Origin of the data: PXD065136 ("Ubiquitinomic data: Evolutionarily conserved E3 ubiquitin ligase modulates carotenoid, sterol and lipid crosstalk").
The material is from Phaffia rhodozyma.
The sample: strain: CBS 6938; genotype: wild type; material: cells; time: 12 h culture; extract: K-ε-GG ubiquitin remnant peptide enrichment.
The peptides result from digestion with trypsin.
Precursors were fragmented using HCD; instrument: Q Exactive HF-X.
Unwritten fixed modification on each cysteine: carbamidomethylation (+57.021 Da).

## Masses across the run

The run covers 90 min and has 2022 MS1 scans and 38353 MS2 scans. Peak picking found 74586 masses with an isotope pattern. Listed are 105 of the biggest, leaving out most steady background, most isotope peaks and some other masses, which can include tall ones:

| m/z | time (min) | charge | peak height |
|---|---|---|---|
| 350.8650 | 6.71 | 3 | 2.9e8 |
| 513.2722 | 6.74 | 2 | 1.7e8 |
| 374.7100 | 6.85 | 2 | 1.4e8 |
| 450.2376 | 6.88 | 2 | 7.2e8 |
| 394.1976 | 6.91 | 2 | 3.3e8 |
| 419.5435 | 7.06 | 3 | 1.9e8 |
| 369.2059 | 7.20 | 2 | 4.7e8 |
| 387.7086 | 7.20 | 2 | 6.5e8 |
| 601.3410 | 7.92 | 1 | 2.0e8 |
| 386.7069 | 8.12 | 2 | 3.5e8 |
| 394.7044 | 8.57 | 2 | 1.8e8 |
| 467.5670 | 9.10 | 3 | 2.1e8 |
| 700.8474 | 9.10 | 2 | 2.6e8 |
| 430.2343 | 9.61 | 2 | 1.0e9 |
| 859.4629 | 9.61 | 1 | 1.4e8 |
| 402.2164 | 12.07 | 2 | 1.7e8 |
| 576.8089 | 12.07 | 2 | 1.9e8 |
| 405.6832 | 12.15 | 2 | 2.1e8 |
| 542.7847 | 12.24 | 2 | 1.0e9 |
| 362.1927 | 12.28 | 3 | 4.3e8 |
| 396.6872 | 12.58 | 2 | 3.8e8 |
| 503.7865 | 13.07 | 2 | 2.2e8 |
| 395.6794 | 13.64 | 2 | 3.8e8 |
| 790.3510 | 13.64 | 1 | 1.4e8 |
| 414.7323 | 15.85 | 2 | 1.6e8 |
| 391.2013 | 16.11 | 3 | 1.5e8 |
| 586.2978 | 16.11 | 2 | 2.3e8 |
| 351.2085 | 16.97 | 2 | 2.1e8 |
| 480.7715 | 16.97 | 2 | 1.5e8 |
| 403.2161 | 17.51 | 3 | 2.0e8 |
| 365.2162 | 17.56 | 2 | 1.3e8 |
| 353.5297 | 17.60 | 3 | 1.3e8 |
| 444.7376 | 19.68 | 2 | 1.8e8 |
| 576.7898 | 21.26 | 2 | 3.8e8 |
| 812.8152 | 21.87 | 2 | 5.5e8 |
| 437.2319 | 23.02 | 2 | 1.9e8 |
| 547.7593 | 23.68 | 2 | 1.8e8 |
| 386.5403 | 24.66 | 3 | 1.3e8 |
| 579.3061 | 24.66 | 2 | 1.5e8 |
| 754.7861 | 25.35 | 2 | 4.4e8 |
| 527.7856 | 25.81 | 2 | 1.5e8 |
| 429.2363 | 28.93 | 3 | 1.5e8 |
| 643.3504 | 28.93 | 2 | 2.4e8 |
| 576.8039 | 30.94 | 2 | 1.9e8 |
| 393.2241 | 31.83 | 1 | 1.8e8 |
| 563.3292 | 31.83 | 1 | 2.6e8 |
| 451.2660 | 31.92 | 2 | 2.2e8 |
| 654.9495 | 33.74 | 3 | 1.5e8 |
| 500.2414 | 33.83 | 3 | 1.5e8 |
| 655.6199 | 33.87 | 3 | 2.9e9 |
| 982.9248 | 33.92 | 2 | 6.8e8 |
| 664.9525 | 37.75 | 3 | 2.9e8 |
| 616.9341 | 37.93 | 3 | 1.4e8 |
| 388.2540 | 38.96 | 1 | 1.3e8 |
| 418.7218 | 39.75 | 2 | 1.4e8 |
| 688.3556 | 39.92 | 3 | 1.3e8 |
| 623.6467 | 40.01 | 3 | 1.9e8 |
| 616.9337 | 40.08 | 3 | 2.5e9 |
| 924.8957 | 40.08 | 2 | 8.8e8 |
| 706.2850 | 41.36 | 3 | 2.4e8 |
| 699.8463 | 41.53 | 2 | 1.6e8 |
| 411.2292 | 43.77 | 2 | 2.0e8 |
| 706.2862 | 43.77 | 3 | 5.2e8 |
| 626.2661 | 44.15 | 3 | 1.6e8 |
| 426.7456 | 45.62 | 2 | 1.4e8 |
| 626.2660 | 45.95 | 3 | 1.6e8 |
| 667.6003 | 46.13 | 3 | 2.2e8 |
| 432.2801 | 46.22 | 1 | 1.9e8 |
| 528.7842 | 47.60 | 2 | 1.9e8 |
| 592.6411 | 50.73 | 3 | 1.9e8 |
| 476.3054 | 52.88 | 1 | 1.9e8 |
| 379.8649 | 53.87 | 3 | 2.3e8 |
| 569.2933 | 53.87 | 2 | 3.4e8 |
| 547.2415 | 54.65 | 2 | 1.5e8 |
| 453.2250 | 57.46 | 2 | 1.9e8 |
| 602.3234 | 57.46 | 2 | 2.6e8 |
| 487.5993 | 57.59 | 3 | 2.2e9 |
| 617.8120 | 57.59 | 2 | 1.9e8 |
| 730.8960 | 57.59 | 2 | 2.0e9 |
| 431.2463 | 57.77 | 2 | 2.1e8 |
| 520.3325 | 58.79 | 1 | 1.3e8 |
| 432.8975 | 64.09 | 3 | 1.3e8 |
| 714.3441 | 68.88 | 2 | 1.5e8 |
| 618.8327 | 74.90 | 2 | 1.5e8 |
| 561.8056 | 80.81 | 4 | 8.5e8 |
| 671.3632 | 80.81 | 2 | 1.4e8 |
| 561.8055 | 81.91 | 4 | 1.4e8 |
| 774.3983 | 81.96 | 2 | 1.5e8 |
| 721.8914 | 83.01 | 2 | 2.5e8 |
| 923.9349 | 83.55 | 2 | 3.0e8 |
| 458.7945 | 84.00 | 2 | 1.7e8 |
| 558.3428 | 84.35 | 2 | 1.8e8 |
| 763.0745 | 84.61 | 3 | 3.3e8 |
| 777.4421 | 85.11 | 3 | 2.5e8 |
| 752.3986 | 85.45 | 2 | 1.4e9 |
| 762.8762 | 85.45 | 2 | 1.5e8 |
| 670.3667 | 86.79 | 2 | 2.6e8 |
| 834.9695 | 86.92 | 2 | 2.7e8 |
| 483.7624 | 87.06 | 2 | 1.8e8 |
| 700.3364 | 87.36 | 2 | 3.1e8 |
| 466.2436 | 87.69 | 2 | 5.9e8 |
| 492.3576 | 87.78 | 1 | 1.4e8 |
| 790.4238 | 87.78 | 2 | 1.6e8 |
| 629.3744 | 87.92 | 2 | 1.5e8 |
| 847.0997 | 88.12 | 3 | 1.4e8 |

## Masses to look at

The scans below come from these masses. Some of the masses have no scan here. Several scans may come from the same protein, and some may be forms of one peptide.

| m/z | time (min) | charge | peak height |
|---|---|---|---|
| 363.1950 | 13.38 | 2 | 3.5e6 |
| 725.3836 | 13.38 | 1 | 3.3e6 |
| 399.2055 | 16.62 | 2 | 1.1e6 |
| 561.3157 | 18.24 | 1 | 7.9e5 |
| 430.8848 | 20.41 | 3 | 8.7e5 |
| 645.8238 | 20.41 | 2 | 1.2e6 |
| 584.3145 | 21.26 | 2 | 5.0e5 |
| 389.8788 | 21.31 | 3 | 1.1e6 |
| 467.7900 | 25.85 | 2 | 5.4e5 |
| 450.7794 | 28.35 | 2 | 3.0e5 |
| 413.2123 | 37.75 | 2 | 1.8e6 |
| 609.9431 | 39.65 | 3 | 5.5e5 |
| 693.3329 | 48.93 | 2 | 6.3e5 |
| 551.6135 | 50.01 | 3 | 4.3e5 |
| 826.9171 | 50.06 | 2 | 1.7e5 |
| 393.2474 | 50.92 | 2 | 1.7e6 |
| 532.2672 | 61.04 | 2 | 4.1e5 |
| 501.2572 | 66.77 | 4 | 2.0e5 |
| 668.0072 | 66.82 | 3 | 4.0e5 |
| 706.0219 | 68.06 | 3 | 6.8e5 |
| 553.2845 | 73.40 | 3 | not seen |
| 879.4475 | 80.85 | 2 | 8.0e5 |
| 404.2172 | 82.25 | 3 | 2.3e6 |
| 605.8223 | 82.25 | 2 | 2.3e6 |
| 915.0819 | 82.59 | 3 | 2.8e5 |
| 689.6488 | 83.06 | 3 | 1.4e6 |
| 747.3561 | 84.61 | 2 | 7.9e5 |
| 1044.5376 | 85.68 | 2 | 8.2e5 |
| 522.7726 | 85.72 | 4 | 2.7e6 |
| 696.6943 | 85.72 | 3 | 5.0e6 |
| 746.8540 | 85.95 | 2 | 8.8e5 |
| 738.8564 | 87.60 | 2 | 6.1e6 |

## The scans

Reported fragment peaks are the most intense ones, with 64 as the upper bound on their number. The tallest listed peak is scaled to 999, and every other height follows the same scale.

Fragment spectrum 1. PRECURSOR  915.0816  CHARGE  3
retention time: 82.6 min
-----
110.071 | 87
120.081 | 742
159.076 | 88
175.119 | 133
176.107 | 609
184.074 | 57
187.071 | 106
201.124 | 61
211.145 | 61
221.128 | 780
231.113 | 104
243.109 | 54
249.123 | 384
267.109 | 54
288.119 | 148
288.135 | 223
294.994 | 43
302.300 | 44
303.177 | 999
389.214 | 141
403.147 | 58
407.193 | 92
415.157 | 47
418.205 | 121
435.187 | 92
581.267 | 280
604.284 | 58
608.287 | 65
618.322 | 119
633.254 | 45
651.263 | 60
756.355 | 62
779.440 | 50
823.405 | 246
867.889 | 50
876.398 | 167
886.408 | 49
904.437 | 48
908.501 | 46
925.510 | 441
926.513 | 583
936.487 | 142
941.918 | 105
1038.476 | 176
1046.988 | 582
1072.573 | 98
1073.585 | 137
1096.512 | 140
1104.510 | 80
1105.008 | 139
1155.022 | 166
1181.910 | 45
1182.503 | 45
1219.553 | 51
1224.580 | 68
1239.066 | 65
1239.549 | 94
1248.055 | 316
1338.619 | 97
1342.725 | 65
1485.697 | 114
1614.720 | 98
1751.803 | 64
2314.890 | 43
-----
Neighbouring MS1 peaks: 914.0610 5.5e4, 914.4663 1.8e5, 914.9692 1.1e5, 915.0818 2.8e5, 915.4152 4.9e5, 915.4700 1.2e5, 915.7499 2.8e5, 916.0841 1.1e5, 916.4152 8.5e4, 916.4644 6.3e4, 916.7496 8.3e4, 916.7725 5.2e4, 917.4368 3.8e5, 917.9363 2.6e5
Best hit: FTGETDPLMHEFNQCLK[GG]YDQR
Probability correct: 0.99
From: Argininosuccinate lyase (A0A0F7SMB7, Phaffia rhodozyma)
Ion assignments: y2 = 303.177, a2 = 221.128, imm. F = 120.081, y15 2+ = 1046.988, b2 = 249.123, y19 2+ = 1248.055, y4 = 581.267, y5 = 823.405, b3-H2O = 288.135, y15-NH3 2+ = 1038.476, y12 2+ = 876.398, y17 2+ = 1155.022, int(TGE) = 288.119, y6 = 936.487, y7 = 1096.512, y16 2+ isotope = 1105.008, y1 = 175.119, y3 = 418.205, y10 = 1485.697, int(GE) = 187.071, y13 2+ = 941.918, b2-H2O = 231.113, y11 = 1614.720, y9 = 1338.619, y19-NH3 2+ = 1239.549, a4 = 407.193, b4 = 435.187, int(TG) = 159.076, imm. H = 110.071, y16 2+ = 1104.510, y8 = 1224.580, int(PLMHE) = 608.287, y12 = 1751.803, int(PL) = 211.145, b6 = 651.263, int(GETD) = 403.147, y8-NH3 2+ = 604.284, int(HE) = 267.109, int(NQ) = 243.109, y18 2+ = 1219.553, y12-NH3 2+ = 867.889, b6-H2O = 633.254

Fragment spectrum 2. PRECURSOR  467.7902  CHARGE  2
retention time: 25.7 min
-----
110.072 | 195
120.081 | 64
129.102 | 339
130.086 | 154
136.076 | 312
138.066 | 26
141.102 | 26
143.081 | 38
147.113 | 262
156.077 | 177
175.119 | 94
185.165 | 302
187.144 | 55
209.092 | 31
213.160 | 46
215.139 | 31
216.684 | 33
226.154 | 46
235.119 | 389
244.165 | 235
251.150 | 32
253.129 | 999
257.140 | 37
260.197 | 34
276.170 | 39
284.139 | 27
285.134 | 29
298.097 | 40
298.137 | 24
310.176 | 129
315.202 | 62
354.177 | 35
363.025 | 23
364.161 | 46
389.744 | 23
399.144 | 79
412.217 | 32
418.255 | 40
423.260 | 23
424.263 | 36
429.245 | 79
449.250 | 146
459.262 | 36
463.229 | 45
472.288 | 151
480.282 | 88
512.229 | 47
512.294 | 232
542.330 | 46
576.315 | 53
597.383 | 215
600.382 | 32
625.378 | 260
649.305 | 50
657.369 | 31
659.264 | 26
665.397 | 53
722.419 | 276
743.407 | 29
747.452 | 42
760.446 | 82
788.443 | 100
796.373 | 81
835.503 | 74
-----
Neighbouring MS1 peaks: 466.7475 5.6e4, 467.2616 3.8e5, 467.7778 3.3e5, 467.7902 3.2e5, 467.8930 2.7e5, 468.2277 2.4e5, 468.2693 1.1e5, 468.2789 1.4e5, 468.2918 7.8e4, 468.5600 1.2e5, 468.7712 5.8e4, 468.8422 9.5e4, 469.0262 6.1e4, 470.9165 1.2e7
Best hit: VIK[GG]GYLK
Probability correct: 0.99
From: Argininosuccinate lyase (A0A0F7SMB7, Phaffia rhodozyma)
Ion assignments: y1-H2O = 129.102, imm. Y = 136.076, a2 = 185.165, y5 = 722.419, y1 = 147.113, y1-NH3 = 130.086, y4 = 480.282, y6 = 835.503, int(IK[GG]GY) = 576.315, b2 = 213.160, int(K[GG]GY) = 463.229, y6 2+ = 418.255, y2 = 260.197, b5-H2O = 657.369, y3 = 423.260

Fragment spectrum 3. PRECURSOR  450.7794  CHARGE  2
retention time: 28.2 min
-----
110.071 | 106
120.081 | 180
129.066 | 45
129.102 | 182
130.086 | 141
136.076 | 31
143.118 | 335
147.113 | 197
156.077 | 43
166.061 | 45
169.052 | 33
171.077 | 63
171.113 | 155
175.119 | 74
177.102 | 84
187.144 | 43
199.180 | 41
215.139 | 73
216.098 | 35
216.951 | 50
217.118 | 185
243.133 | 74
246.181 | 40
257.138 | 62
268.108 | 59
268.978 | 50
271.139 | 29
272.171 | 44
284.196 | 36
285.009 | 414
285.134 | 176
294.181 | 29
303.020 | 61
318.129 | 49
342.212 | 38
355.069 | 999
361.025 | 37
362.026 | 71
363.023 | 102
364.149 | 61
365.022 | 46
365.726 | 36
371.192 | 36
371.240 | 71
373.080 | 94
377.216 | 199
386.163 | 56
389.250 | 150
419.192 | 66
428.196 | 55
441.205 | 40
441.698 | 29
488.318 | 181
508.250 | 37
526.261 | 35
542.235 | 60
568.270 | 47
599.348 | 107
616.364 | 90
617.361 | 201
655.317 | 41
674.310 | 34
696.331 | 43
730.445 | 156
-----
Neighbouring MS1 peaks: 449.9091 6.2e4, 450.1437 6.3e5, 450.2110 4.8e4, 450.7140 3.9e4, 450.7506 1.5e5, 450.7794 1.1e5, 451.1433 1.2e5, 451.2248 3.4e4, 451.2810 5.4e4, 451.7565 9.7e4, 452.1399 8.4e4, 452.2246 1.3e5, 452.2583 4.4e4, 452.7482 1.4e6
Best hit: GLLEVK[GG]K
Probability correct: 0.85
From: Argininosuccinate lyase (A0A0F7SMB7, Phaffia rhodozyma)
Ion assignments: a2 = 143.118, y4 = 617.361, y1 = 147.113, y1-H2O = 129.102, y3 = 488.318, y5 = 730.445, b2 = 171.113, y2 = 389.250, y1-NH3 = 130.086, y4-H2O = 599.348, y2-H2O = 371.240, y5 2+ = 365.726, b3 = 284.196

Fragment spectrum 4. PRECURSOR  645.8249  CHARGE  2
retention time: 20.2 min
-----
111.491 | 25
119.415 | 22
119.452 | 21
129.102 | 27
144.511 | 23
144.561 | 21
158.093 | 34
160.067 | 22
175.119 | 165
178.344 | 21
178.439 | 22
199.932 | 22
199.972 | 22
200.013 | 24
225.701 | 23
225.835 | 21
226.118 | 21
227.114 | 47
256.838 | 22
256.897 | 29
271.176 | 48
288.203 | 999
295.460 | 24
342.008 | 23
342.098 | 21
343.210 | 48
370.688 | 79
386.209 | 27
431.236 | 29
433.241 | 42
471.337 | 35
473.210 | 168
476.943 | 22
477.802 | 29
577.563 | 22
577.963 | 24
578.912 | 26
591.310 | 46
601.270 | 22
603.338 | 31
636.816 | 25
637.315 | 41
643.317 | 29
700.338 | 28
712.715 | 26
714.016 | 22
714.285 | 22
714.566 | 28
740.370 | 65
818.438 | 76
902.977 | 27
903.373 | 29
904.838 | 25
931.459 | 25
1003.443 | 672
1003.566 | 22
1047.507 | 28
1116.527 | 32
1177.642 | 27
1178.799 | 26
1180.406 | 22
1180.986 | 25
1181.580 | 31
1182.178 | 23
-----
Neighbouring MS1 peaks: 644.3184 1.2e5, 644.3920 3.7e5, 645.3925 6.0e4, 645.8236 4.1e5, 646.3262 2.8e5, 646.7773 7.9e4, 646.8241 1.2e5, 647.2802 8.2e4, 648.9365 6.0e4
Best hit: SRNDQVSTDLR
Probability correct: 0.99
From: Argininosuccinate lyase (A0A0F7SMB7, Phaffia rhodozyma)
Ion assignments: y2 = 288.203, b9 = 1003.443, b4 = 473.210, y1 = 175.119, y7 = 818.438, y2-NH3 = 271.176, b2-NH3 = 227.114, y5 = 591.310, precursor-NH3 2+ = 637.315, y1-NH3 = 158.093, b10 = 1116.527, y9 = 1047.507, b6 = 700.338, precursor-H2O 2+ = 636.816, b5 = 601.270

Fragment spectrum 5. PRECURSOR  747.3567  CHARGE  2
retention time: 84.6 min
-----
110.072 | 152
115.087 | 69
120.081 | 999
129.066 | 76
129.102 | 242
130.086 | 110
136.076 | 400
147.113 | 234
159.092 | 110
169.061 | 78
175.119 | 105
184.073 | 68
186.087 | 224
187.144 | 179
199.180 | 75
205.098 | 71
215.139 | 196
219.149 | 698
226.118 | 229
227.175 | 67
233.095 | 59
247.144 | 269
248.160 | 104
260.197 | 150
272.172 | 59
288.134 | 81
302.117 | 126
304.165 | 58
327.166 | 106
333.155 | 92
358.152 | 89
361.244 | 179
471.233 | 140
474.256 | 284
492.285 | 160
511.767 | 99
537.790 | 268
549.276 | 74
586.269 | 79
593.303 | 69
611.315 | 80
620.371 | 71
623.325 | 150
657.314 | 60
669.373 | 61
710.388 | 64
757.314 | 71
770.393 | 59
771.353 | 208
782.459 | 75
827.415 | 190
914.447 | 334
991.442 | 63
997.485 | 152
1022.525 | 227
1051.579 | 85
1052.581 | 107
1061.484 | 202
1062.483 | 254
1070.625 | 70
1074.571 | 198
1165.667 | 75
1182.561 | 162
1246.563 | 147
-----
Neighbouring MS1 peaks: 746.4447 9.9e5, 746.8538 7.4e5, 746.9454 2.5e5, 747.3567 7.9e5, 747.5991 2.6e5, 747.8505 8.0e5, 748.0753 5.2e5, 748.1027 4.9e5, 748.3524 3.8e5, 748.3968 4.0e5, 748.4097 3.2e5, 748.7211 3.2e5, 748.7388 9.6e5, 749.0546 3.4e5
Best hit: VFGQM[Oxidation]SGFMMTLK with an M+1 precursor
Probability correct: 0.99
From: Argininosuccinate lyase (A0A0F7SMB7, Phaffia rhodozyma)
Ion assignments: imm. F = 120.081, a2 = 219.149, y8 = 914.447, b2 = 247.144, y9 isotope = 1062.483, y1-H2O = 129.102, y1 = 147.113, y9 = 1061.484, y7 = 827.415, y3 = 361.244, y11-CH4SO = 1182.561, y4 = 492.285, y9-CH4SO = 997.485, y2 = 260.197, y5 = 623.325, y11 = 1246.563, y1-NH3 = 130.086, int(FGQ) = 333.155, y10-H2O 2+ = 586.269, y6 = 770.393, b3 = 304.165

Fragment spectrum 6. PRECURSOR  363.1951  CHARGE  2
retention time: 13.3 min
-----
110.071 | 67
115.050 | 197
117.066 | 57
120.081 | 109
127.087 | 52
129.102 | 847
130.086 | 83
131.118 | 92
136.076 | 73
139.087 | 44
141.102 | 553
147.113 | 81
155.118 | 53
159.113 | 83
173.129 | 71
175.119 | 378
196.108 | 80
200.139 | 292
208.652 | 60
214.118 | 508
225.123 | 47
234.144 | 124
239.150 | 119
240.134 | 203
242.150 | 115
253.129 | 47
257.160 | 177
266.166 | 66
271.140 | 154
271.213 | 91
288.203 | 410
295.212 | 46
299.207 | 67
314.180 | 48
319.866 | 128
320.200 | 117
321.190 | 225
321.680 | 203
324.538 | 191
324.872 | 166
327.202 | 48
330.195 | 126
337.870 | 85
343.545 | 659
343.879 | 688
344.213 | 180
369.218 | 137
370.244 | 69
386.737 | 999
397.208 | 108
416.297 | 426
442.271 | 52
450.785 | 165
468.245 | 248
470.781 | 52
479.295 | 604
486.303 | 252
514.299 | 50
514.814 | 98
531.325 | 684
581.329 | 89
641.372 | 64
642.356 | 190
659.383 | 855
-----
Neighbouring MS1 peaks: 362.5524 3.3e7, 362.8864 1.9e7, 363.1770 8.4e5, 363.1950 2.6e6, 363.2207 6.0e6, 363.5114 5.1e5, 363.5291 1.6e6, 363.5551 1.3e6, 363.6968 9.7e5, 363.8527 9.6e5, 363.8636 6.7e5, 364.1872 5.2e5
Best hit: GSIAYSK
Probability correct: 0.85
From: Argininosuccinate lyase (A0A0F7SMB7, Phaffia rhodozyma)
Ion assignments: y1-H2O = 129.102, y4 = 468.245, b3-H2O = 240.134, y2 = 234.144, y3 = 397.208, y5 = 581.329, y1-NH3 = 130.086, y1 = 147.113, imm. Y = 136.076, a2 = 117.066

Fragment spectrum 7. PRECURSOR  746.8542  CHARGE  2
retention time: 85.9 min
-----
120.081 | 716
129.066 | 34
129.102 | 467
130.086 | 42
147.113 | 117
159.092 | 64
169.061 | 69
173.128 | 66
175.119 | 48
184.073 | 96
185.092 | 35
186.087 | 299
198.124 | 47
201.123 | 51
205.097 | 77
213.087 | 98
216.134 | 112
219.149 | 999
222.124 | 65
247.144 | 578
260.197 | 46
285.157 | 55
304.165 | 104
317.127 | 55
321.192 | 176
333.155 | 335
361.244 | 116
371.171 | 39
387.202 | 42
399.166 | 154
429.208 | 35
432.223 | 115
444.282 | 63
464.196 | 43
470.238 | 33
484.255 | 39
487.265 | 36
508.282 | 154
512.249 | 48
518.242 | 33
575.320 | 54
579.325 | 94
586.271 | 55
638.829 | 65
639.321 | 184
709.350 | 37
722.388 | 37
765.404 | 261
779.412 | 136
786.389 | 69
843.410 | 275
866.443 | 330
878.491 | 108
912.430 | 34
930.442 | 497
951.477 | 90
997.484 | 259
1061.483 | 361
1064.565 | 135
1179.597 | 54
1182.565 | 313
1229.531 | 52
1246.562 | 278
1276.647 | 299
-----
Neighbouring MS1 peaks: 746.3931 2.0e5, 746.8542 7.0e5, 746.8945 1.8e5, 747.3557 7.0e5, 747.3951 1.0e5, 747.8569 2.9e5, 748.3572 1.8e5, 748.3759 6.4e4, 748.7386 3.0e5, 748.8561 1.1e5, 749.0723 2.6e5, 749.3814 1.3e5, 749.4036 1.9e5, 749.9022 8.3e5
Best hit: VFGQMSGFMM[Oxidation]TLK
Probability correct: 0.98
From: Argininosuccinate lyase (A0A0F7SMB7, Phaffia rhodozyma)
Ion assignments: a2 = 219.149, imm. F = 120.081, b2 = 247.144, y8 = 930.442, y1-H2O = 129.102, y9 = 1061.483, int(FGQ) = 333.155, y8-CH4SO = 866.443, y11-CH4SO = 1182.565, int(GQ) = 186.087, y11 = 1246.562, y7 = 843.410, y9-CH4SO = 997.484, y5 = 639.321, y4 = 508.282, y7-CH4SO = 779.412, y1 = 147.113, y3 = 361.244, b4 = 432.223, b3 = 304.165, int(FG) = 205.097, y6 = 786.389, y4-CH4SO = 444.282, y10-H2O 2+ = 586.271, int(GQM) = 317.127, y5-CH4SO = 575.320, y11-NH3 = 1229.531, y2 = 260.197, int(FGQM) = 464.196, y1-NH3 = 130.086, y6-CH4SO = 722.388, y8-H2O = 912.430

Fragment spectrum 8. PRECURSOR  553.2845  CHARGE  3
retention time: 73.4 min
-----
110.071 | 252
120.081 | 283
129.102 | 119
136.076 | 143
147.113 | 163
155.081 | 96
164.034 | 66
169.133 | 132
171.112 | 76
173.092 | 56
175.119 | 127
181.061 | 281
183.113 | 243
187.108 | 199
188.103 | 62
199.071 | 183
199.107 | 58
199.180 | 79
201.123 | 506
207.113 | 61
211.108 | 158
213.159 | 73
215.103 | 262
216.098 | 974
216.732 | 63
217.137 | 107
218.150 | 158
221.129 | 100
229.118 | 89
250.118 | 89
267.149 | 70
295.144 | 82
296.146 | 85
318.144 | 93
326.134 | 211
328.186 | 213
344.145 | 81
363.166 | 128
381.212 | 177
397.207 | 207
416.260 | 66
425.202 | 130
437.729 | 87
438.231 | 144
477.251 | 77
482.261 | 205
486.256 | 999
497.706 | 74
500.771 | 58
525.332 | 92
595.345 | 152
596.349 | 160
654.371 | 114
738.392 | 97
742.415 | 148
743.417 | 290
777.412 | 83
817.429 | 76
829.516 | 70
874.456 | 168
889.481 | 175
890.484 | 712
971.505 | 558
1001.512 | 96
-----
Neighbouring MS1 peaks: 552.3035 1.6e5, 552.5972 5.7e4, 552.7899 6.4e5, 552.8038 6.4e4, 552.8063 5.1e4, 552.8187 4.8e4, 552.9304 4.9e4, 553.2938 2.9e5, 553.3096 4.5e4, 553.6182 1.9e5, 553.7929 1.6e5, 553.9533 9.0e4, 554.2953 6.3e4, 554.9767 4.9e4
Best hit: EVDVLMPGYTHLQR
Probability correct: 0.99
From: Argininosuccinate lyase (A0A0F7SMB7, Phaffia rhodozyma)
Ion assignments: y8 2+ = 486.256, y8 = 971.505, a2 = 201.123, imm. H = 110.071, int(DVL) = 328.186, b3-H2O = 326.134, y7 = 874.456, b2-H2O = 211.108, imm. Y = 136.076, b4-H2O = 425.202, y1 = 175.119, y5 = 654.371, int(PGY) = 318.144, b2 = 229.118, y7 2+ = 437.729, b3 = 344.145, y8-H2O 2+ = 477.251, y6 = 817.429, y3 = 416.260
Likely co-fragmented peptide: SQFFITYAK (2+, m/z 552.79): y1 = 147.113, b2 = 216.098, y2 = 218.150, b3 = 363.166, y3 = 381.212, y4 = 482.261, y5 = 595.345, y6 = 742.415, y7 = 889.481

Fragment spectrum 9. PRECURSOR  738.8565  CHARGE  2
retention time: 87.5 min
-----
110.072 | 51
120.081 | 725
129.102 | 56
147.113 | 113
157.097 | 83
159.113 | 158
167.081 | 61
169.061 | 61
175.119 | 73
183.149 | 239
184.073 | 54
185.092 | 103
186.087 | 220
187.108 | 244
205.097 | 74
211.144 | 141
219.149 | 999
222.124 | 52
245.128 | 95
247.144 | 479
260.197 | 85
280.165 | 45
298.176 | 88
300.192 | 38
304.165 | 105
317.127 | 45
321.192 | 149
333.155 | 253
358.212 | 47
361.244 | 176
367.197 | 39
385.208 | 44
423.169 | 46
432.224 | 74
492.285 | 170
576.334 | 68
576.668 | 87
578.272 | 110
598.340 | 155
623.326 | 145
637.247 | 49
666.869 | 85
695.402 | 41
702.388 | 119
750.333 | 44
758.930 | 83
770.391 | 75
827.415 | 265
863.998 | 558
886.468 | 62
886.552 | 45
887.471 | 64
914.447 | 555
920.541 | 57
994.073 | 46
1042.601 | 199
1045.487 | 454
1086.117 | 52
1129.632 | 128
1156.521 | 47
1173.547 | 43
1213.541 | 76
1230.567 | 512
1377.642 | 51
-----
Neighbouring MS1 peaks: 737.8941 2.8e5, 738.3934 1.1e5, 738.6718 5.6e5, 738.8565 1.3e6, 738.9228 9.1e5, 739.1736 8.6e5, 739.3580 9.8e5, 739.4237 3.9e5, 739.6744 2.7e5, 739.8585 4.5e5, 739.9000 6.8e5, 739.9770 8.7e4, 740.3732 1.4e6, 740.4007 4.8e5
Relative to scan 7, this peptide measures about 16.00 Da lighter. The peaks in common include scan 7's b2, b3, b4, y1, y2 and y3. Moved by the same mass: that scan's y4 to 492.285, y5 to 623.326, y6 to 770.391, y7 to 827.415, y8 to 914.447.
Best hit: VFGQMSGFMMTLK
Probability correct: 0.99
From: Argininosuccinate lyase (A0A0F7SMB7, Phaffia rhodozyma)
Ion assignments: a2 = 219.149, imm. F = 120.081, y8 = 914.447, y11 = 1230.567, b2 = 247.144, y9 = 1045.487, y7 = 827.415, int(FGQ) = 333.155, int(GQ) = 186.087, y3 = 361.244, y4 = 492.285, y5 = 623.326, y1 = 147.113, y10-H2O 2+ = 578.272, b3 = 304.165, y2 = 260.197, y11-NH3 = 1213.541, y6 = 770.391, b4 = 432.224, int(FG) = 205.097, y1-H2O = 129.102, y12 = 1377.642, y10-NH3 = 1156.521, int(MSGF) = 423.169, int(GQM) = 317.127, y10 = 1173.547

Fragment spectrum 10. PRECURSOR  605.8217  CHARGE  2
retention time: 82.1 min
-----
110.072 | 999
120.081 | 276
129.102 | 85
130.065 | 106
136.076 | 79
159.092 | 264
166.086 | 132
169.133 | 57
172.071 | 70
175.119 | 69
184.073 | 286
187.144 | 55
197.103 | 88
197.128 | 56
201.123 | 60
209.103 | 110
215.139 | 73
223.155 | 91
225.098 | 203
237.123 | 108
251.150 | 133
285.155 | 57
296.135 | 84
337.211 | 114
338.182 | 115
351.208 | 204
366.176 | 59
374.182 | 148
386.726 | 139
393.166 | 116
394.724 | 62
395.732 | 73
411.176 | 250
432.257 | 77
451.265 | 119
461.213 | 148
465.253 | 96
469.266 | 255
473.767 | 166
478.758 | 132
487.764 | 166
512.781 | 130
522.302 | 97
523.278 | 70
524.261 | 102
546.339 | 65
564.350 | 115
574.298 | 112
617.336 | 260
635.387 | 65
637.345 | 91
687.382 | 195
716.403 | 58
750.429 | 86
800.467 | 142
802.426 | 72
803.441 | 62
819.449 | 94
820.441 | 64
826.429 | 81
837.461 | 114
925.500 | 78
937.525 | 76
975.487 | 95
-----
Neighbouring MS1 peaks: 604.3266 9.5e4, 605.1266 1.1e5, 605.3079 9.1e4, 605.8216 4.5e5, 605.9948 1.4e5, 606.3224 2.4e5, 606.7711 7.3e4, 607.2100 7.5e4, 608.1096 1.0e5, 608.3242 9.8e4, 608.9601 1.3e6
Best hit: WSHLLLSHAF
Probability correct: 0.99
From: Argininosuccinate lyase (A0A0F7SMB7, Phaffia rhodozyma)
Ion assignments: imm. H = 110.072, imm. F = 120.081, imm. W = 159.092, y8 2+ = 469.266, b3 = 411.176, int(SH) = 225.098, y6 = 687.382, b8 2+ = 487.764, y4 = 461.213, y3 = 374.182, y7 = 800.467, int(HL) = 251.150, y1 = 166.086, b8-H2O 2+ = 478.758, y9 2+ = 512.781, int(SHLL) = 451.265, b3-H2O = 393.166, int(SHL) = 338.182, b7 = 837.461, y5 = 574.298, int(HA) = 209.103, y2 = 237.123, b4 = 524.261, b7-H2O = 819.449, b5 = 637.345, int(HL-CO) = 223.155, int(SH-CO) = 197.103, b6 = 750.429, int(SHA) = 296.135, y8 = 937.525, b9 2+ = 523.278, int(LS) = 201.123

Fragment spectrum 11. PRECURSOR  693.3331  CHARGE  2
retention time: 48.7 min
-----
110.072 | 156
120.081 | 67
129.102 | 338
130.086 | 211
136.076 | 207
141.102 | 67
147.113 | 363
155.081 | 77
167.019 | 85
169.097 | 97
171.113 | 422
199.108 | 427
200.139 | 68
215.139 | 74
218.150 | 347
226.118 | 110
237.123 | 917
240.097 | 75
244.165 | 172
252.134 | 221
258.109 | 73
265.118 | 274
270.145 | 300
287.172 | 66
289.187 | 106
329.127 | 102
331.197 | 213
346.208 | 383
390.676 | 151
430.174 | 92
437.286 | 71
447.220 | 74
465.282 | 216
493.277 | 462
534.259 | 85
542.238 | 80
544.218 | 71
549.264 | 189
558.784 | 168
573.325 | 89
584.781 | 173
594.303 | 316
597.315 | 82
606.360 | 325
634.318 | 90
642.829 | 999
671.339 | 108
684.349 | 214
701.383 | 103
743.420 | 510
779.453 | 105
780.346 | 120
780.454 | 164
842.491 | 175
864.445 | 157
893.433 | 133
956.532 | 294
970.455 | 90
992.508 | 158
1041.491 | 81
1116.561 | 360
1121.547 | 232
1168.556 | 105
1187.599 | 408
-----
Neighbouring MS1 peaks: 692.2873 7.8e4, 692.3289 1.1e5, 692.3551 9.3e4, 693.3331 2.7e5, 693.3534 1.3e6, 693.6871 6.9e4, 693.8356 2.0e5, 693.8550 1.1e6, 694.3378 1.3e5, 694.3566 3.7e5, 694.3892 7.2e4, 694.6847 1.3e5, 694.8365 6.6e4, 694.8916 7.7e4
Best hit: TYEQYQELSPK
Probability correct: 0.99
From: Argininosuccinate lyase (A0A0F7SMB7, Phaffia rhodozyma)
Ion assignments: a2 = 237.123, y1 = 147.113, y1-H2O = 129.102, b2 = 265.118, y9 = 1121.547, y6-NH3 = 684.349, y3 = 331.197, y1-NH3 = 130.086, imm. Y = 136.076, y2 = 244.165, y8 = 992.508, y7 = 864.445, y6 = 701.383, y5 = 573.325, int(YQEL) = 534.259

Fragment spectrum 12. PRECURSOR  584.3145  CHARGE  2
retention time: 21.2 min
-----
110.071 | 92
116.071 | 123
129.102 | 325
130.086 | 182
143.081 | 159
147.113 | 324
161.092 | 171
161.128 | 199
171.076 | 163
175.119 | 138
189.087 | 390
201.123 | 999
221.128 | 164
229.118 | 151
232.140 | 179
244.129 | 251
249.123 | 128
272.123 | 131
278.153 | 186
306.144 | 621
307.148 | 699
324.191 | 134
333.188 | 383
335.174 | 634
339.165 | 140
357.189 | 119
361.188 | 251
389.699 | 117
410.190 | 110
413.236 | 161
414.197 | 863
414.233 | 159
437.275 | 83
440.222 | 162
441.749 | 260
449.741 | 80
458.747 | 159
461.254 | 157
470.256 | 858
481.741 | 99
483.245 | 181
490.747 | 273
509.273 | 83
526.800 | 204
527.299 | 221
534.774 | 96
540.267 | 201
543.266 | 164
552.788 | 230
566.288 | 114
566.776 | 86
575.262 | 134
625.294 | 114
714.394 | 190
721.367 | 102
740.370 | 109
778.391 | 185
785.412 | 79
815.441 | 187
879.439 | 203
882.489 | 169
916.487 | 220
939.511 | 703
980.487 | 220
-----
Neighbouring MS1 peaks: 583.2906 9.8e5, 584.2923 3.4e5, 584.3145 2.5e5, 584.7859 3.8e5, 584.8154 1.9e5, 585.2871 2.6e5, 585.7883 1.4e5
Best hit: DIGGK[GG]LHTGR
Probability correct: 0.99
From: Argininosuccinate lyase (A0A0F7SMB7, Phaffia rhodozyma)
Ion assignments: a2 = 201.123, y8 = 939.511, y3 = 333.188, y7 2+ = 441.749, y9 2+ isotope = 527.299, y9 2+ = 526.800, y2 = 232.140, y7 = 882.489, y6 2+ = 413.236, y8-H2O 2+ = 461.254, b2 = 229.118, y1 = 175.119, int(GGK[GG]) = 357.189, imm. H = 110.071

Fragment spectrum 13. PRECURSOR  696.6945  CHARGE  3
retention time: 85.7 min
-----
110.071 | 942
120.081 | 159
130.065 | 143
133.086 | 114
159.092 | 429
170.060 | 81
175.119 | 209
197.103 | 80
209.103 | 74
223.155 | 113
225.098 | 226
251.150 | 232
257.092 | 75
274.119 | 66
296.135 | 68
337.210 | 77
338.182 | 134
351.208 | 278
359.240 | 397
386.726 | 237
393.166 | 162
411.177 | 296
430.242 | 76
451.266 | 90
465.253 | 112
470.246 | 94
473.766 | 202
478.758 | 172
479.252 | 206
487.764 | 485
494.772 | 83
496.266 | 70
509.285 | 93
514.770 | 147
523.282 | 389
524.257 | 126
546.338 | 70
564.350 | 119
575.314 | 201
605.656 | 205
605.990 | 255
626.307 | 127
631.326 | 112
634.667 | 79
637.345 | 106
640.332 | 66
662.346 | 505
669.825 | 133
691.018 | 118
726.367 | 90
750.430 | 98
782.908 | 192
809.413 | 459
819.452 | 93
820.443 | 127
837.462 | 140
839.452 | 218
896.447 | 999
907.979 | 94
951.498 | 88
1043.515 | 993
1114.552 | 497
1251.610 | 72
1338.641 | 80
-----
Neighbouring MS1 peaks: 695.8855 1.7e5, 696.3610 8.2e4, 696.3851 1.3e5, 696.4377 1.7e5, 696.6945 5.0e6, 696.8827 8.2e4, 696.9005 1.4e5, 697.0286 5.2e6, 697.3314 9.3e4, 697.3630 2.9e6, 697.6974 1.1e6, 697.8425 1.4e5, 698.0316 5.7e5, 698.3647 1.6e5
Relative to scan 10, the neutral mass is about 877.43 Da heavier. Shared peaks include scan 10's b3, b4, b5, b6, b7, b8 2+ and b9 2+. Shifted by that mass, divided by the ion's charge: that scan's y1 to 1043.515 (y9 here), y2 to 1114.552 (y10 here), y3 to 1251.610 (y11 here), y4 to 1338.641 (y12 here), y8 2+ to 907.979 (y16 2+ here).
Best hit: WSHLLLSHAFSFSTDLAR
Probability correct: 0.99
From: Argininosuccinate lyase (A0A0F7SMB7, Phaffia rhodozyma)
Ion assignments: y8 = 896.447, y9 = 1043.515, imm. H = 110.071, y6 = 662.346, y10 = 1114.552, b8 2+ = 487.764, y7 = 809.413, imm. W = 159.092, y3 = 359.240, b9 2+ = 523.282, b3 = 411.177, y16 3+ isotope = 605.990, int(HL) = 251.150, int(SH) = 225.098, y15 2+ = 839.452, y1 = 175.119, y16 3+ = 605.656, y5 = 575.314, y14 2+ = 782.908, b8-H2O 2+ = 478.758, b3-H2O = 393.166, imm. F = 120.081, b7 = 837.462, int(SHL) = 338.182, y12 2+ = 669.825, y11 2+ = 626.307, b4 = 524.257, precursor-NH3 3+ = 691.018, int(HL-CO) = 223.155, b11-H2O 2+ = 631.326, b5 = 637.345, b6 = 750.430, y16 2+ = 907.979, b7-H2O = 819.452, y13 2+ = 726.367, int(SHLL) = 451.266, y17 2+ = 951.498, y12 = 1338.641, int(SH-CO) = 197.103, y17 3+ = 634.667, int(HA) = 209.103, y11 = 1251.610, a4 = 496.266, int(SHA) = 296.135, b2 = 274.119, b11 2+ = 640.332

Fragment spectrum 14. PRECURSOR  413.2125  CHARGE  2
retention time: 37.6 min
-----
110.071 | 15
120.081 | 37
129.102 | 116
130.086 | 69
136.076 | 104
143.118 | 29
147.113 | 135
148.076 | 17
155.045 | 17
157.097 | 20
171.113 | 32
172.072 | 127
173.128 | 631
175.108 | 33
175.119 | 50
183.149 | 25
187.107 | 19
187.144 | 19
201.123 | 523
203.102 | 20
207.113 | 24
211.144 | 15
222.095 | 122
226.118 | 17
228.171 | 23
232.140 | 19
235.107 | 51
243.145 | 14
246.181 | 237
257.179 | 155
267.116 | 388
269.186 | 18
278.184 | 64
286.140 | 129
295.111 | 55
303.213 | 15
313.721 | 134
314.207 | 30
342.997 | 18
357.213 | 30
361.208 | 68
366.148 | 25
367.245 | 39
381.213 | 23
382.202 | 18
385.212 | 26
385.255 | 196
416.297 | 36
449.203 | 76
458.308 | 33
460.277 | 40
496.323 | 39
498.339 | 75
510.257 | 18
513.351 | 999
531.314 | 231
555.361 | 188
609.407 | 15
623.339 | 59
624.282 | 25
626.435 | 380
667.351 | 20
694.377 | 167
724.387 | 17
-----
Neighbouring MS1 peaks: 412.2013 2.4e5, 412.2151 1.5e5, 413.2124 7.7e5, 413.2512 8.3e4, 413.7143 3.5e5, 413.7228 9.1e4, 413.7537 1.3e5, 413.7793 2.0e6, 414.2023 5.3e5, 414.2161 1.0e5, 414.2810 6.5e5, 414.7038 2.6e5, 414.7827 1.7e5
Best hit: MYAVDVK
Probability correct: 0.99
From: Argininosuccinate lyase (A0A0F7SMB7, Phaffia rhodozyma)
Ion assignments: a2 = 267.116, y2 = 246.181, y5 = 531.314, y6 = 694.377, y1 = 147.113, int(AVD) = 286.140, y1-H2O = 129.102, imm. Y = 136.076, int(YAVD) = 449.203, y1-NH3 = 130.086, y3 = 361.208, b2 = 295.111, y4 = 460.277, b3 = 366.148, y2-H2O = 228.171
Likely co-fragmented peptide: TTLESFK (2+, m/z 413.22): b2 = 203.102, y3 = 381.213, y4 = 510.257, y5 = 623.339, y6 = 724.387

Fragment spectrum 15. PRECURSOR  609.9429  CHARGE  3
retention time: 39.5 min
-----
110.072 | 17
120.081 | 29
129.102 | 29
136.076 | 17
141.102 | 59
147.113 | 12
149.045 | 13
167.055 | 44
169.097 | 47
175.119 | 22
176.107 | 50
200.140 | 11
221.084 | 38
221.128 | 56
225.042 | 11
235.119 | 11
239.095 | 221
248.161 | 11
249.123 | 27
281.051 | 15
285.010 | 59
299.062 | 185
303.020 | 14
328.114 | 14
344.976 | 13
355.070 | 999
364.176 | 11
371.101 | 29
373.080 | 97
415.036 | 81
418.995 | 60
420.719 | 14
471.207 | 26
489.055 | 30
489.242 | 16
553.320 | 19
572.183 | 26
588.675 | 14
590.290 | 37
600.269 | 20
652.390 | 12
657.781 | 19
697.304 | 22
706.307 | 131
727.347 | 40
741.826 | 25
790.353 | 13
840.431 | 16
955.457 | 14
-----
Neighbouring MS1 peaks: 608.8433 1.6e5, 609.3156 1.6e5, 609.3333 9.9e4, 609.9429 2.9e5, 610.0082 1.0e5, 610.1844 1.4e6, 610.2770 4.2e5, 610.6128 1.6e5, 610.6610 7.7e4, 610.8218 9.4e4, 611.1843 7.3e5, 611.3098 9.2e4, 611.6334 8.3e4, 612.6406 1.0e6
Best hit: FTPAPDDEDIHTANER
Probability correct: 0.99
From: Argininosuccinate lyase (A0A0F7SMB7, Phaffia rhodozyma)
Ion assignments: y12 2+ = 706.307, a2 = 221.128, y6 = 727.347, y5 = 590.290, imm. F = 120.081, b2 = 249.123, y13 2+ = 741.826, y1 = 175.119, y12-H2O 2+ = 697.304, y10 2+ = 600.269, y11 2+ = 657.781, imm. H = 110.072, y4 = 489.242, y7 = 840.431, y7 2+ = 420.719, y8 = 955.457, y14 2+ = 790.353, y6 2+ = 364.176

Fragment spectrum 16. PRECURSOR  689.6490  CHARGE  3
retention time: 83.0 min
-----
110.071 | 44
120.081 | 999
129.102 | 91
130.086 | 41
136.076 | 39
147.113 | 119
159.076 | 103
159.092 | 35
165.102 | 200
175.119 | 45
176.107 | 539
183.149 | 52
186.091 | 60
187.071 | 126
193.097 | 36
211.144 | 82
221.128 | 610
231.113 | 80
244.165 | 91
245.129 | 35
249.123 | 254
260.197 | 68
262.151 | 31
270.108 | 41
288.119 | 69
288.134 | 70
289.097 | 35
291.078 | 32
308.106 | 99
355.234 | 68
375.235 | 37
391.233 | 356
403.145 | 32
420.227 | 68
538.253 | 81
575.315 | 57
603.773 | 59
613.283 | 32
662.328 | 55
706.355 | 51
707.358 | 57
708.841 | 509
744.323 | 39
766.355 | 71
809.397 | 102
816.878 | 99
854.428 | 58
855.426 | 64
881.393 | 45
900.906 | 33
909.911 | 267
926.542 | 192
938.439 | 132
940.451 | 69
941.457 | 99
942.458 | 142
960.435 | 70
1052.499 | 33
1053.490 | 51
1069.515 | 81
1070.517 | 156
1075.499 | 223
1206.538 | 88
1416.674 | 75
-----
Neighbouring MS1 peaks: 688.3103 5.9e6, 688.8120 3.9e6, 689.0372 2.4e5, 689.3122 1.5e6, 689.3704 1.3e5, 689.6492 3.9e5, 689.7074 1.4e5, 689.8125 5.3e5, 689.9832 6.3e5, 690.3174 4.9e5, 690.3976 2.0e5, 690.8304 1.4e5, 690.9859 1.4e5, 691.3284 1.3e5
Compared with scan 1, this peptide measures about 676.30 Da lighter. Recurring here: that scan's b2. Moved by the same mass: scan 1's y5 to 147.113 (y1 here), y6 to 260.197 (y2 here), y9 to 662.328 (y5 here), y10 to 809.397 (y6 here), y11 to 938.439 (y7 here).
Best hit: FTGETDPLMHEFNQCLK
Probability correct: 0.99
From: Argininosuccinate lyase (A0A0F7SMB7, Phaffia rhodozyma)
Ion assignments: imm. F = 120.081, a2 = 221.128, y11 2+ = 708.841, y15 2+ = 909.911, b2 = 249.123, y8 = 1075.499, y7 = 938.439, int(GE) = 187.071, y1 = 147.113, int(TG) = 159.076, y6 = 809.397, y13 2+ = 816.878, y1-H2O = 129.102, y9 = 1206.538, int(PL) = 211.144, y8 2+ = 538.253, b2-H2O = 231.113, y11 = 1416.674, y12 2+ = 766.355, y16 2+ = 960.435, b3-H2O = 288.134, int(TGE) = 288.119, y2 = 260.197, y3 = 420.227, y9 2+ = 603.773, y5 = 662.328, int(PL-CO) = 183.149, y14 2+ = 881.393, imm. H = 110.071, int(TGE-H2O) = 270.108, y1-NH3 = 130.086, int(QC) = 289.097, y15-H2O 2+ = 900.906, int(GETD) = 403.145
Likely co-fragmented peptide: FCQSFMAELSR (2+, m/z 688.31): y1 = 175.119, y2 = 262.151, b2 = 308.106, y3 = 375.235, y5 = 575.315, y6 = 706.355, y8 = 940.451

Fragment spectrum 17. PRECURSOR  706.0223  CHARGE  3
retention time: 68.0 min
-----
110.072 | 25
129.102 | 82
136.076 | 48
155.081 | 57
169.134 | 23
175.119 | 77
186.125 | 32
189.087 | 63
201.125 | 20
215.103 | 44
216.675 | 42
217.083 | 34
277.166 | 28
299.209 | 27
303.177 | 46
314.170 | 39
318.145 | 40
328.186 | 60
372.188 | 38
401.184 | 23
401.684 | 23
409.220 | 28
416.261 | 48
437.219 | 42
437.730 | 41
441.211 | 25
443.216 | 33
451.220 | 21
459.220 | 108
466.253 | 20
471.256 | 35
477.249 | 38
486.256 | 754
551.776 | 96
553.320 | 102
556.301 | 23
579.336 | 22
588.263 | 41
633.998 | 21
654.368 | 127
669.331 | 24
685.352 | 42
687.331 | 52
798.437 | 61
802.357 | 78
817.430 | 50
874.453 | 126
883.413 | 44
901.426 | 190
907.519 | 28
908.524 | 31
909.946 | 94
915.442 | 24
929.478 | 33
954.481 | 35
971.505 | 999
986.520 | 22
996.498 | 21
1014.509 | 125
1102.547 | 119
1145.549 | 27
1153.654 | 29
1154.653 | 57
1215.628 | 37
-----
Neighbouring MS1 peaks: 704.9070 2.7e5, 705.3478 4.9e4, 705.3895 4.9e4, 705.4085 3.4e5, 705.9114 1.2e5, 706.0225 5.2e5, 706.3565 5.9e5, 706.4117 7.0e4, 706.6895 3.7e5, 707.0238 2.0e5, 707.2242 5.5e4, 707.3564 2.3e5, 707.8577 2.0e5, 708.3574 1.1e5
Against scan 8, this peptide measures about 458.21 Da heavier. The peaks in common include that scan's y1, y3, y5, y6, y7, y7 2+, y8 and y8 2+. Moved by the same mass: scan 8's b2 to 687.331 (b5 here), b3 to 802.357 (b6 here).
Best hit: SEK[GG]EVDVLMPGYTHLQR
Probability correct: 0.99
From: Argininosuccinate lyase (A0A0F7SMB7, Phaffia rhodozyma)
Ion assignments: y8 = 971.505, y8 2+ = 486.256, b7 = 901.426, y5 = 654.368, y7 = 874.453, b8 = 1014.509, y9 = 1102.547, b3 = 459.220, y4 = 553.320, y9 2+ = 551.776, b6 = 802.357, y1 = 175.119, a2 = 189.087, int(DVL) = 328.186, int(PG) = 155.081, b5 = 687.331, y6 = 817.430, imm. Y = 136.076, y3 = 416.261, y2 = 303.177, int(VD) = 215.103, b7-H2O = 883.413, y7 2+ = 437.730, b4 = 588.263, int(PGY) = 318.145, int(VDV) = 314.170, int(EK[GG]) = 372.188, y8-H2O 2+ = 477.249, y10 = 1215.628, int(K[GG]EV) = 471.256, y8-NH3 = 954.481, b2 = 217.083, int(EVDV) = 443.216, y4 2+ = 277.166, y6 2+ = 409.220, b9 = 1145.549, imm. H = 110.072, b3-H2O = 441.211, int(PGYTHL) = 669.331, b6 2+ = 401.684, a8 = 986.520, b7 2+ = 451.220, b8-H2O = 996.498, y15 3+ = 633.998

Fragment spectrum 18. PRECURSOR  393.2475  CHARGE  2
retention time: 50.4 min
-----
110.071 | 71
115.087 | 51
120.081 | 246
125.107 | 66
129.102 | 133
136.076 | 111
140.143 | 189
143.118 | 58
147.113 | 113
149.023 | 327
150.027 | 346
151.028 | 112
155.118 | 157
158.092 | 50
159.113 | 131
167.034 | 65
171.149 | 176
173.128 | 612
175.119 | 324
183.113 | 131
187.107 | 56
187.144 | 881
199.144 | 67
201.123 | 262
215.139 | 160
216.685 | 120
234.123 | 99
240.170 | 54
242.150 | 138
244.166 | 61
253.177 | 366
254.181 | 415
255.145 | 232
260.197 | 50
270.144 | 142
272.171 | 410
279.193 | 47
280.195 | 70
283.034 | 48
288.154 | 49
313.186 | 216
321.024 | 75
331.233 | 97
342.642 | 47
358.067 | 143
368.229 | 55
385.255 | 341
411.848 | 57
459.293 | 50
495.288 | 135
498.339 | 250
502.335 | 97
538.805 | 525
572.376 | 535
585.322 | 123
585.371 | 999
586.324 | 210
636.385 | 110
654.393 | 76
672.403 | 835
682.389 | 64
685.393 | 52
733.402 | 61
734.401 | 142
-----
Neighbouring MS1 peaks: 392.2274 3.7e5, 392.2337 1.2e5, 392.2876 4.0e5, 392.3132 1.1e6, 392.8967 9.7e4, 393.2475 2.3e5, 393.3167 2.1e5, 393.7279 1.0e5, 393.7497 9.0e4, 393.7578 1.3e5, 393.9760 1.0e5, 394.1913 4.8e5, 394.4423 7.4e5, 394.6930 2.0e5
Best hit: LSSLLPR
Probability correct: 0.90
Competing matches: LSSILPR [0.10]
I/L variants: identical fragment masses.
From: Argininosuccinate lyase (A0A0F7SMB7, Phaffia rhodozyma)
Ion assignments (first sequence): y5 = 585.371, y6 = 672.403, a2 = 173.128, y2 = 272.171, y3 = 385.255, y1 = 175.119, b2 = 201.123, y4 = 498.339, y2-NH3 = 255.145, b3-H2O = 270.144, b2-H2O = 183.113, y6-H2O = 654.393, y3-NH3 = 368.229, y1-NH3 = 158.092, b3 = 288.154

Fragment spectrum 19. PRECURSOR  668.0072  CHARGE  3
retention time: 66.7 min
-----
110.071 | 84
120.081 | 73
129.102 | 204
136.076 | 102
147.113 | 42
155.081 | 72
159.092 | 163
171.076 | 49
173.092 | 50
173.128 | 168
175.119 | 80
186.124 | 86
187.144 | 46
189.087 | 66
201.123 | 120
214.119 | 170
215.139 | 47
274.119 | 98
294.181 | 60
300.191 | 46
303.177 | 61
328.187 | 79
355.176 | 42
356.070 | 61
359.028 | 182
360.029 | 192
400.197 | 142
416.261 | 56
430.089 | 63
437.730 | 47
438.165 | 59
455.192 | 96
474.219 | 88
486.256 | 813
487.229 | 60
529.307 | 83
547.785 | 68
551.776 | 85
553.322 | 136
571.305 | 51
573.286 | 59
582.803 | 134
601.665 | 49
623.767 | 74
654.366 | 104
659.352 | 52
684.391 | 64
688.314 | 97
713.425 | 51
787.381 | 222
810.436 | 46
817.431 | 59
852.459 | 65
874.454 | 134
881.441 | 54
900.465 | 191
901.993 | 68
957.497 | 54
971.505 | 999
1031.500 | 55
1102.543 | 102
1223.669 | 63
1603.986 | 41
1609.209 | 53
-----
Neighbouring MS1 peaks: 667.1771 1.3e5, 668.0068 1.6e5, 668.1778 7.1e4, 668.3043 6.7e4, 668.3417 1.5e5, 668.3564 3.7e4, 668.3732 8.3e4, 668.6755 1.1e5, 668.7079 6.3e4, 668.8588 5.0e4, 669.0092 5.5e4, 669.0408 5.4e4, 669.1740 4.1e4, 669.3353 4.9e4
Against scan 17, the neutral mass is about 114.05 Da lighter. Recurring here: that scan's y5, y6, y7, y7 2+, y8, y8 2+, y9 and y9 2+. Shifted by that mass: that scan's b4 to 474.219, b5 to 573.286, b6 to 688.314, b7 to 787.381, b8 to 900.465.
Best hit: SEKEVDVLMPGYTHLQR
Probability correct: 0.99
From: Argininosuccinate lyase (A0A0F7SMB7, Phaffia rhodozyma)
Ion assignments: y8 = 971.505, y8 2+ = 486.256, b7 = 787.381, b8 = 900.465, y4 = 553.322, y7 = 874.454, y5 = 654.366, y9 = 1102.543, imm. Y = 136.076, b6 = 688.314, b4 = 474.219, y9 2+ = 551.776, imm. H = 110.071, y1 = 175.119, int(DVL) = 328.187, int(PG) = 155.081, a2 = 189.087, y2 = 303.177, b5 = 573.286, y6 = 817.431, y3 = 416.261, b9 = 1031.500, b3 2+ = 173.092, y7 2+ = 437.730
Likely co-fragmented peptide: SIVASHGKPGAGLDALSLPGR (3+, m/z 668.37): b2 = 201.123, b3 = 300.191, y5 = 529.307, y7 = 713.425, y13 = 1223.669

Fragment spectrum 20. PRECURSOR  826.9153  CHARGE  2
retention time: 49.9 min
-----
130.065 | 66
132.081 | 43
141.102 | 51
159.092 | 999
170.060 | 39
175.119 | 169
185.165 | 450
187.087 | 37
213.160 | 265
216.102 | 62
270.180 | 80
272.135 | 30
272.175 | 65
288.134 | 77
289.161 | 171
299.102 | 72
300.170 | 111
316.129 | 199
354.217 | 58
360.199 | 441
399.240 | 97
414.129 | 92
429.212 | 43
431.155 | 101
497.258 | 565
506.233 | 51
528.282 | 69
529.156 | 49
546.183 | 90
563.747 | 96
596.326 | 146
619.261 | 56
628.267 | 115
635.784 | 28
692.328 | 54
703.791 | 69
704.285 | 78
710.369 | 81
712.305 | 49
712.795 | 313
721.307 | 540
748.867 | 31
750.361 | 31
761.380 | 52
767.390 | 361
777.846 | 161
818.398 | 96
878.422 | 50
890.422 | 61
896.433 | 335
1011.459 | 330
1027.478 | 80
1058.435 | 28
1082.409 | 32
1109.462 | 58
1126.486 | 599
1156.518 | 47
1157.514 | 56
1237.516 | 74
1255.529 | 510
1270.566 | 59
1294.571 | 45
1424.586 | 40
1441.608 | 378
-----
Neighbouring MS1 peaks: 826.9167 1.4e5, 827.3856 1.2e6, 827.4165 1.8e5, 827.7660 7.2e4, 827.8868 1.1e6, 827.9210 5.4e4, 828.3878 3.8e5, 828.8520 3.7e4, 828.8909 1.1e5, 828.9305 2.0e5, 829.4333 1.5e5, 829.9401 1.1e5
Best hit: VGILNEHEQSEIER
Probability correct: 0.90
From: Argininosuccinate lyase (A0A0F7SMB7, Phaffia rhodozyma)
Ion assignments: y1 = 175.119, y3-H2O = 399.240, precursor-NH3 2+ = 818.398, b3 = 270.180, y8 = 1027.478, y4-H2O = 528.282, y7 = 890.422, y10 = 1270.566, y11 2+ = 692.328, y6 = 761.380, y9 = 1156.518, y12 2+ = 748.867, y10 2+ = 635.784
Likely co-fragmented peptide: VLWEDDEGNVHANR (2+, m/z 827.39): b2 = 213.160, y2 = 289.161, y3 = 360.199, y4 = 497.258, y5 = 596.326, y6 = 710.369, y7 = 767.390, y8 = 896.433, y9 = 1011.459, b9 = 1058.435, y10 = 1126.486, b10 = 1157.514, y11 = 1255.529, b11 = 1294.571, y12 = 1441.608

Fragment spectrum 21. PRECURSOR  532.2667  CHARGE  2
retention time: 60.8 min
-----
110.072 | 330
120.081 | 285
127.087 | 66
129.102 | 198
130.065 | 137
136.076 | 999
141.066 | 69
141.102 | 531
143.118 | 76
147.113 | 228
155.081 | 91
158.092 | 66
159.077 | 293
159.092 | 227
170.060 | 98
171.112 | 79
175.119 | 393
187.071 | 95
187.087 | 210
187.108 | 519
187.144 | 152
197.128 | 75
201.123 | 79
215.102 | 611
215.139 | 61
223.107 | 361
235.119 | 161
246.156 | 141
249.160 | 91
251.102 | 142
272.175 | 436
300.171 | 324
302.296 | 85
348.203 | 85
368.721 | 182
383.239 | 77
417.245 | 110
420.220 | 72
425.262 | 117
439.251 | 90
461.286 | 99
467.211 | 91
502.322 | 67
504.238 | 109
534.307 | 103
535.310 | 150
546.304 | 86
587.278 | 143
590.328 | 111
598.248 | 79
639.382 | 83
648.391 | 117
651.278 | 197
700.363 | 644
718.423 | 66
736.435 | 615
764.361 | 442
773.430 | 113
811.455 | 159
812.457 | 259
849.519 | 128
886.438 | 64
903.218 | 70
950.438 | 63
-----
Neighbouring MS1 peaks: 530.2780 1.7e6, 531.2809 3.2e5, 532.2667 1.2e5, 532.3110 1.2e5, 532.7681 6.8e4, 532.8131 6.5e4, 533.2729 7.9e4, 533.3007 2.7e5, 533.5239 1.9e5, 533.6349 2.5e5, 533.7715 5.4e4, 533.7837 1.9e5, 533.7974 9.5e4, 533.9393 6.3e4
Best hit: LWLM[Oxidation]EEAR
Probability correct: 0.99
From: Argininosuccinate lyase (A0A0F7SMB7, Phaffia rhodozyma)
Ion assignments: y6-CH4SO = 700.363, y6 = 764.361, a2 = 272.175, y1 = 175.119, b2 = 300.171, imm. W = 159.092, y5 = 651.278, y5-CH4SO = 587.278, y2 = 246.156, y4 = 504.238, y7-NH3 2+ = 467.211, y1-NH3 = 158.092, y7-CH4SO = 886.438, y7 = 950.438
Likely co-fragmented peptide: DVLPHLIEK (2+, m/z 532.31): y1 = 147.113, b2 = 215.102, y4 = 502.322, y5 = 639.382, y6 = 736.435, y7 = 849.519

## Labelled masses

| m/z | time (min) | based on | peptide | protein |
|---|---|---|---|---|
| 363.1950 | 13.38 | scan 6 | GSIAYSK | Argininosuccinate lyase (A0A0F7SMB7) |
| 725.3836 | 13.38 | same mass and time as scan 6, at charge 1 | GSIAYSK | Argininosuccinate lyase (A0A0F7SMB7) |
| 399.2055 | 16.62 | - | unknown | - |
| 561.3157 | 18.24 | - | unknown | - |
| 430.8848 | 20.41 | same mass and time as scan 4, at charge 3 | SRNDQVSTDLR | Argininosuccinate lyase (A0A0F7SMB7) |
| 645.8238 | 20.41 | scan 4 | SRNDQVSTDLR | Argininosuccinate lyase (A0A0F7SMB7) |
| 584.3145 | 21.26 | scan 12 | DIGGK[GG]LHTGR | Argininosuccinate lyase (A0A0F7SMB7) |
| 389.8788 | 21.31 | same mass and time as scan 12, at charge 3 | DIGGK[GG]LHTGR | Argininosuccinate lyase (A0A0F7SMB7) |
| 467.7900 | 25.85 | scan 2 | VIK[GG]GYLK | Argininosuccinate lyase (A0A0F7SMB7) |
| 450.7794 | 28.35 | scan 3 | GLLEVK[GG]K | Argininosuccinate lyase (A0A0F7SMB7) |
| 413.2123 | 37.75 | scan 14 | MYAVDVK | Argininosuccinate lyase (A0A0F7SMB7) |
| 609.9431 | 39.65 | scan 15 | FTPAPDDEDIHTANER | Argininosuccinate lyase (A0A0F7SMB7) |
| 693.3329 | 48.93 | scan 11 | TYEQYQELSPK | Argininosuccinate lyase (A0A0F7SMB7) |
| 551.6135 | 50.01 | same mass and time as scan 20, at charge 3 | VGILNEHEQSEIER | Argininosuccinate lyase (A0A0F7SMB7) |
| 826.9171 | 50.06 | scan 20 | VGILNEHEQSEIER | Argininosuccinate lyase (A0A0F7SMB7) |
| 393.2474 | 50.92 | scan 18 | LSSLLPR | Argininosuccinate lyase (A0A0F7SMB7) |
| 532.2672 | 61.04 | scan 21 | LWLM[Oxidation]EEAR | Argininosuccinate lyase (A0A0F7SMB7) |
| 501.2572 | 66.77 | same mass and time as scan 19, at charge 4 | SEKEVDVLMPGYTHLQR | Argininosuccinate lyase (A0A0F7SMB7) |
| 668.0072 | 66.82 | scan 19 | SEKEVDVLMPGYTHLQR | Argininosuccinate lyase (A0A0F7SMB7) |
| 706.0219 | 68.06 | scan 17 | SEK[GG]EVDVLMPGYTHLQR | Argininosuccinate lyase (A0A0F7SMB7) |
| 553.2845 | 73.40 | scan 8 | EVDVLMPGYTHLQR | Argininosuccinate lyase (A0A0F7SMB7) |
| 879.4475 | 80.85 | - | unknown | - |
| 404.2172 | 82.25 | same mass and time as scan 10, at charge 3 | WSHLLLSHAF | Argininosuccinate lyase (A0A0F7SMB7) |
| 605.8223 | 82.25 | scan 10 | WSHLLLSHAF | Argininosuccinate lyase (A0A0F7SMB7) |
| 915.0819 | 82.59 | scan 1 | FTGETDPLMHEFNQCLK[GG]YDQR | Argininosuccinate lyase (A0A0F7SMB7) |
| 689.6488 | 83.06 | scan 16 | FTGETDPLMHEFNQCLK | Argininosuccinate lyase (A0A0F7SMB7) |
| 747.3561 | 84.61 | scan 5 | VFGQM[Oxidation]SGFMMTLK with an M+1 precursor | Argininosuccinate lyase (A0A0F7SMB7) |
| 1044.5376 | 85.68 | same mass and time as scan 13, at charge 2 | WSHLLLSHAFSFSTDLAR | Argininosuccinate lyase (A0A0F7SMB7) |
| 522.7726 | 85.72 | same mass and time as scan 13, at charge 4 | WSHLLLSHAFSFSTDLAR | Argininosuccinate lyase (A0A0F7SMB7) |
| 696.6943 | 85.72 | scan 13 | WSHLLLSHAFSFSTDLAR | Argininosuccinate lyase (A0A0F7SMB7) |
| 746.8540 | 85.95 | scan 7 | VFGQMSGFMM[Oxidation]TLK | Argininosuccinate lyase (A0A0F7SMB7) |
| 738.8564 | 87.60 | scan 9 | VFGQMSGFMMTLK | Argininosuccinate lyase (A0A0F7SMB7) |

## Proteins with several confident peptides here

- Scans 1, 2, 3, 4, 5, 6, 7, 8, 9, 10, 11, 12, 13, 14, 15, 16, 17, 18, 19, 20 and 21: 18 peptides of Argininosuccinate lyase (A0A0F7SMB7, Phaffia rhodozyma). These scans cover residues 14-48, 53-73, 80-95, 104-139, 149-165, 171-195, 305-317 and 411-421 of its 464 residues.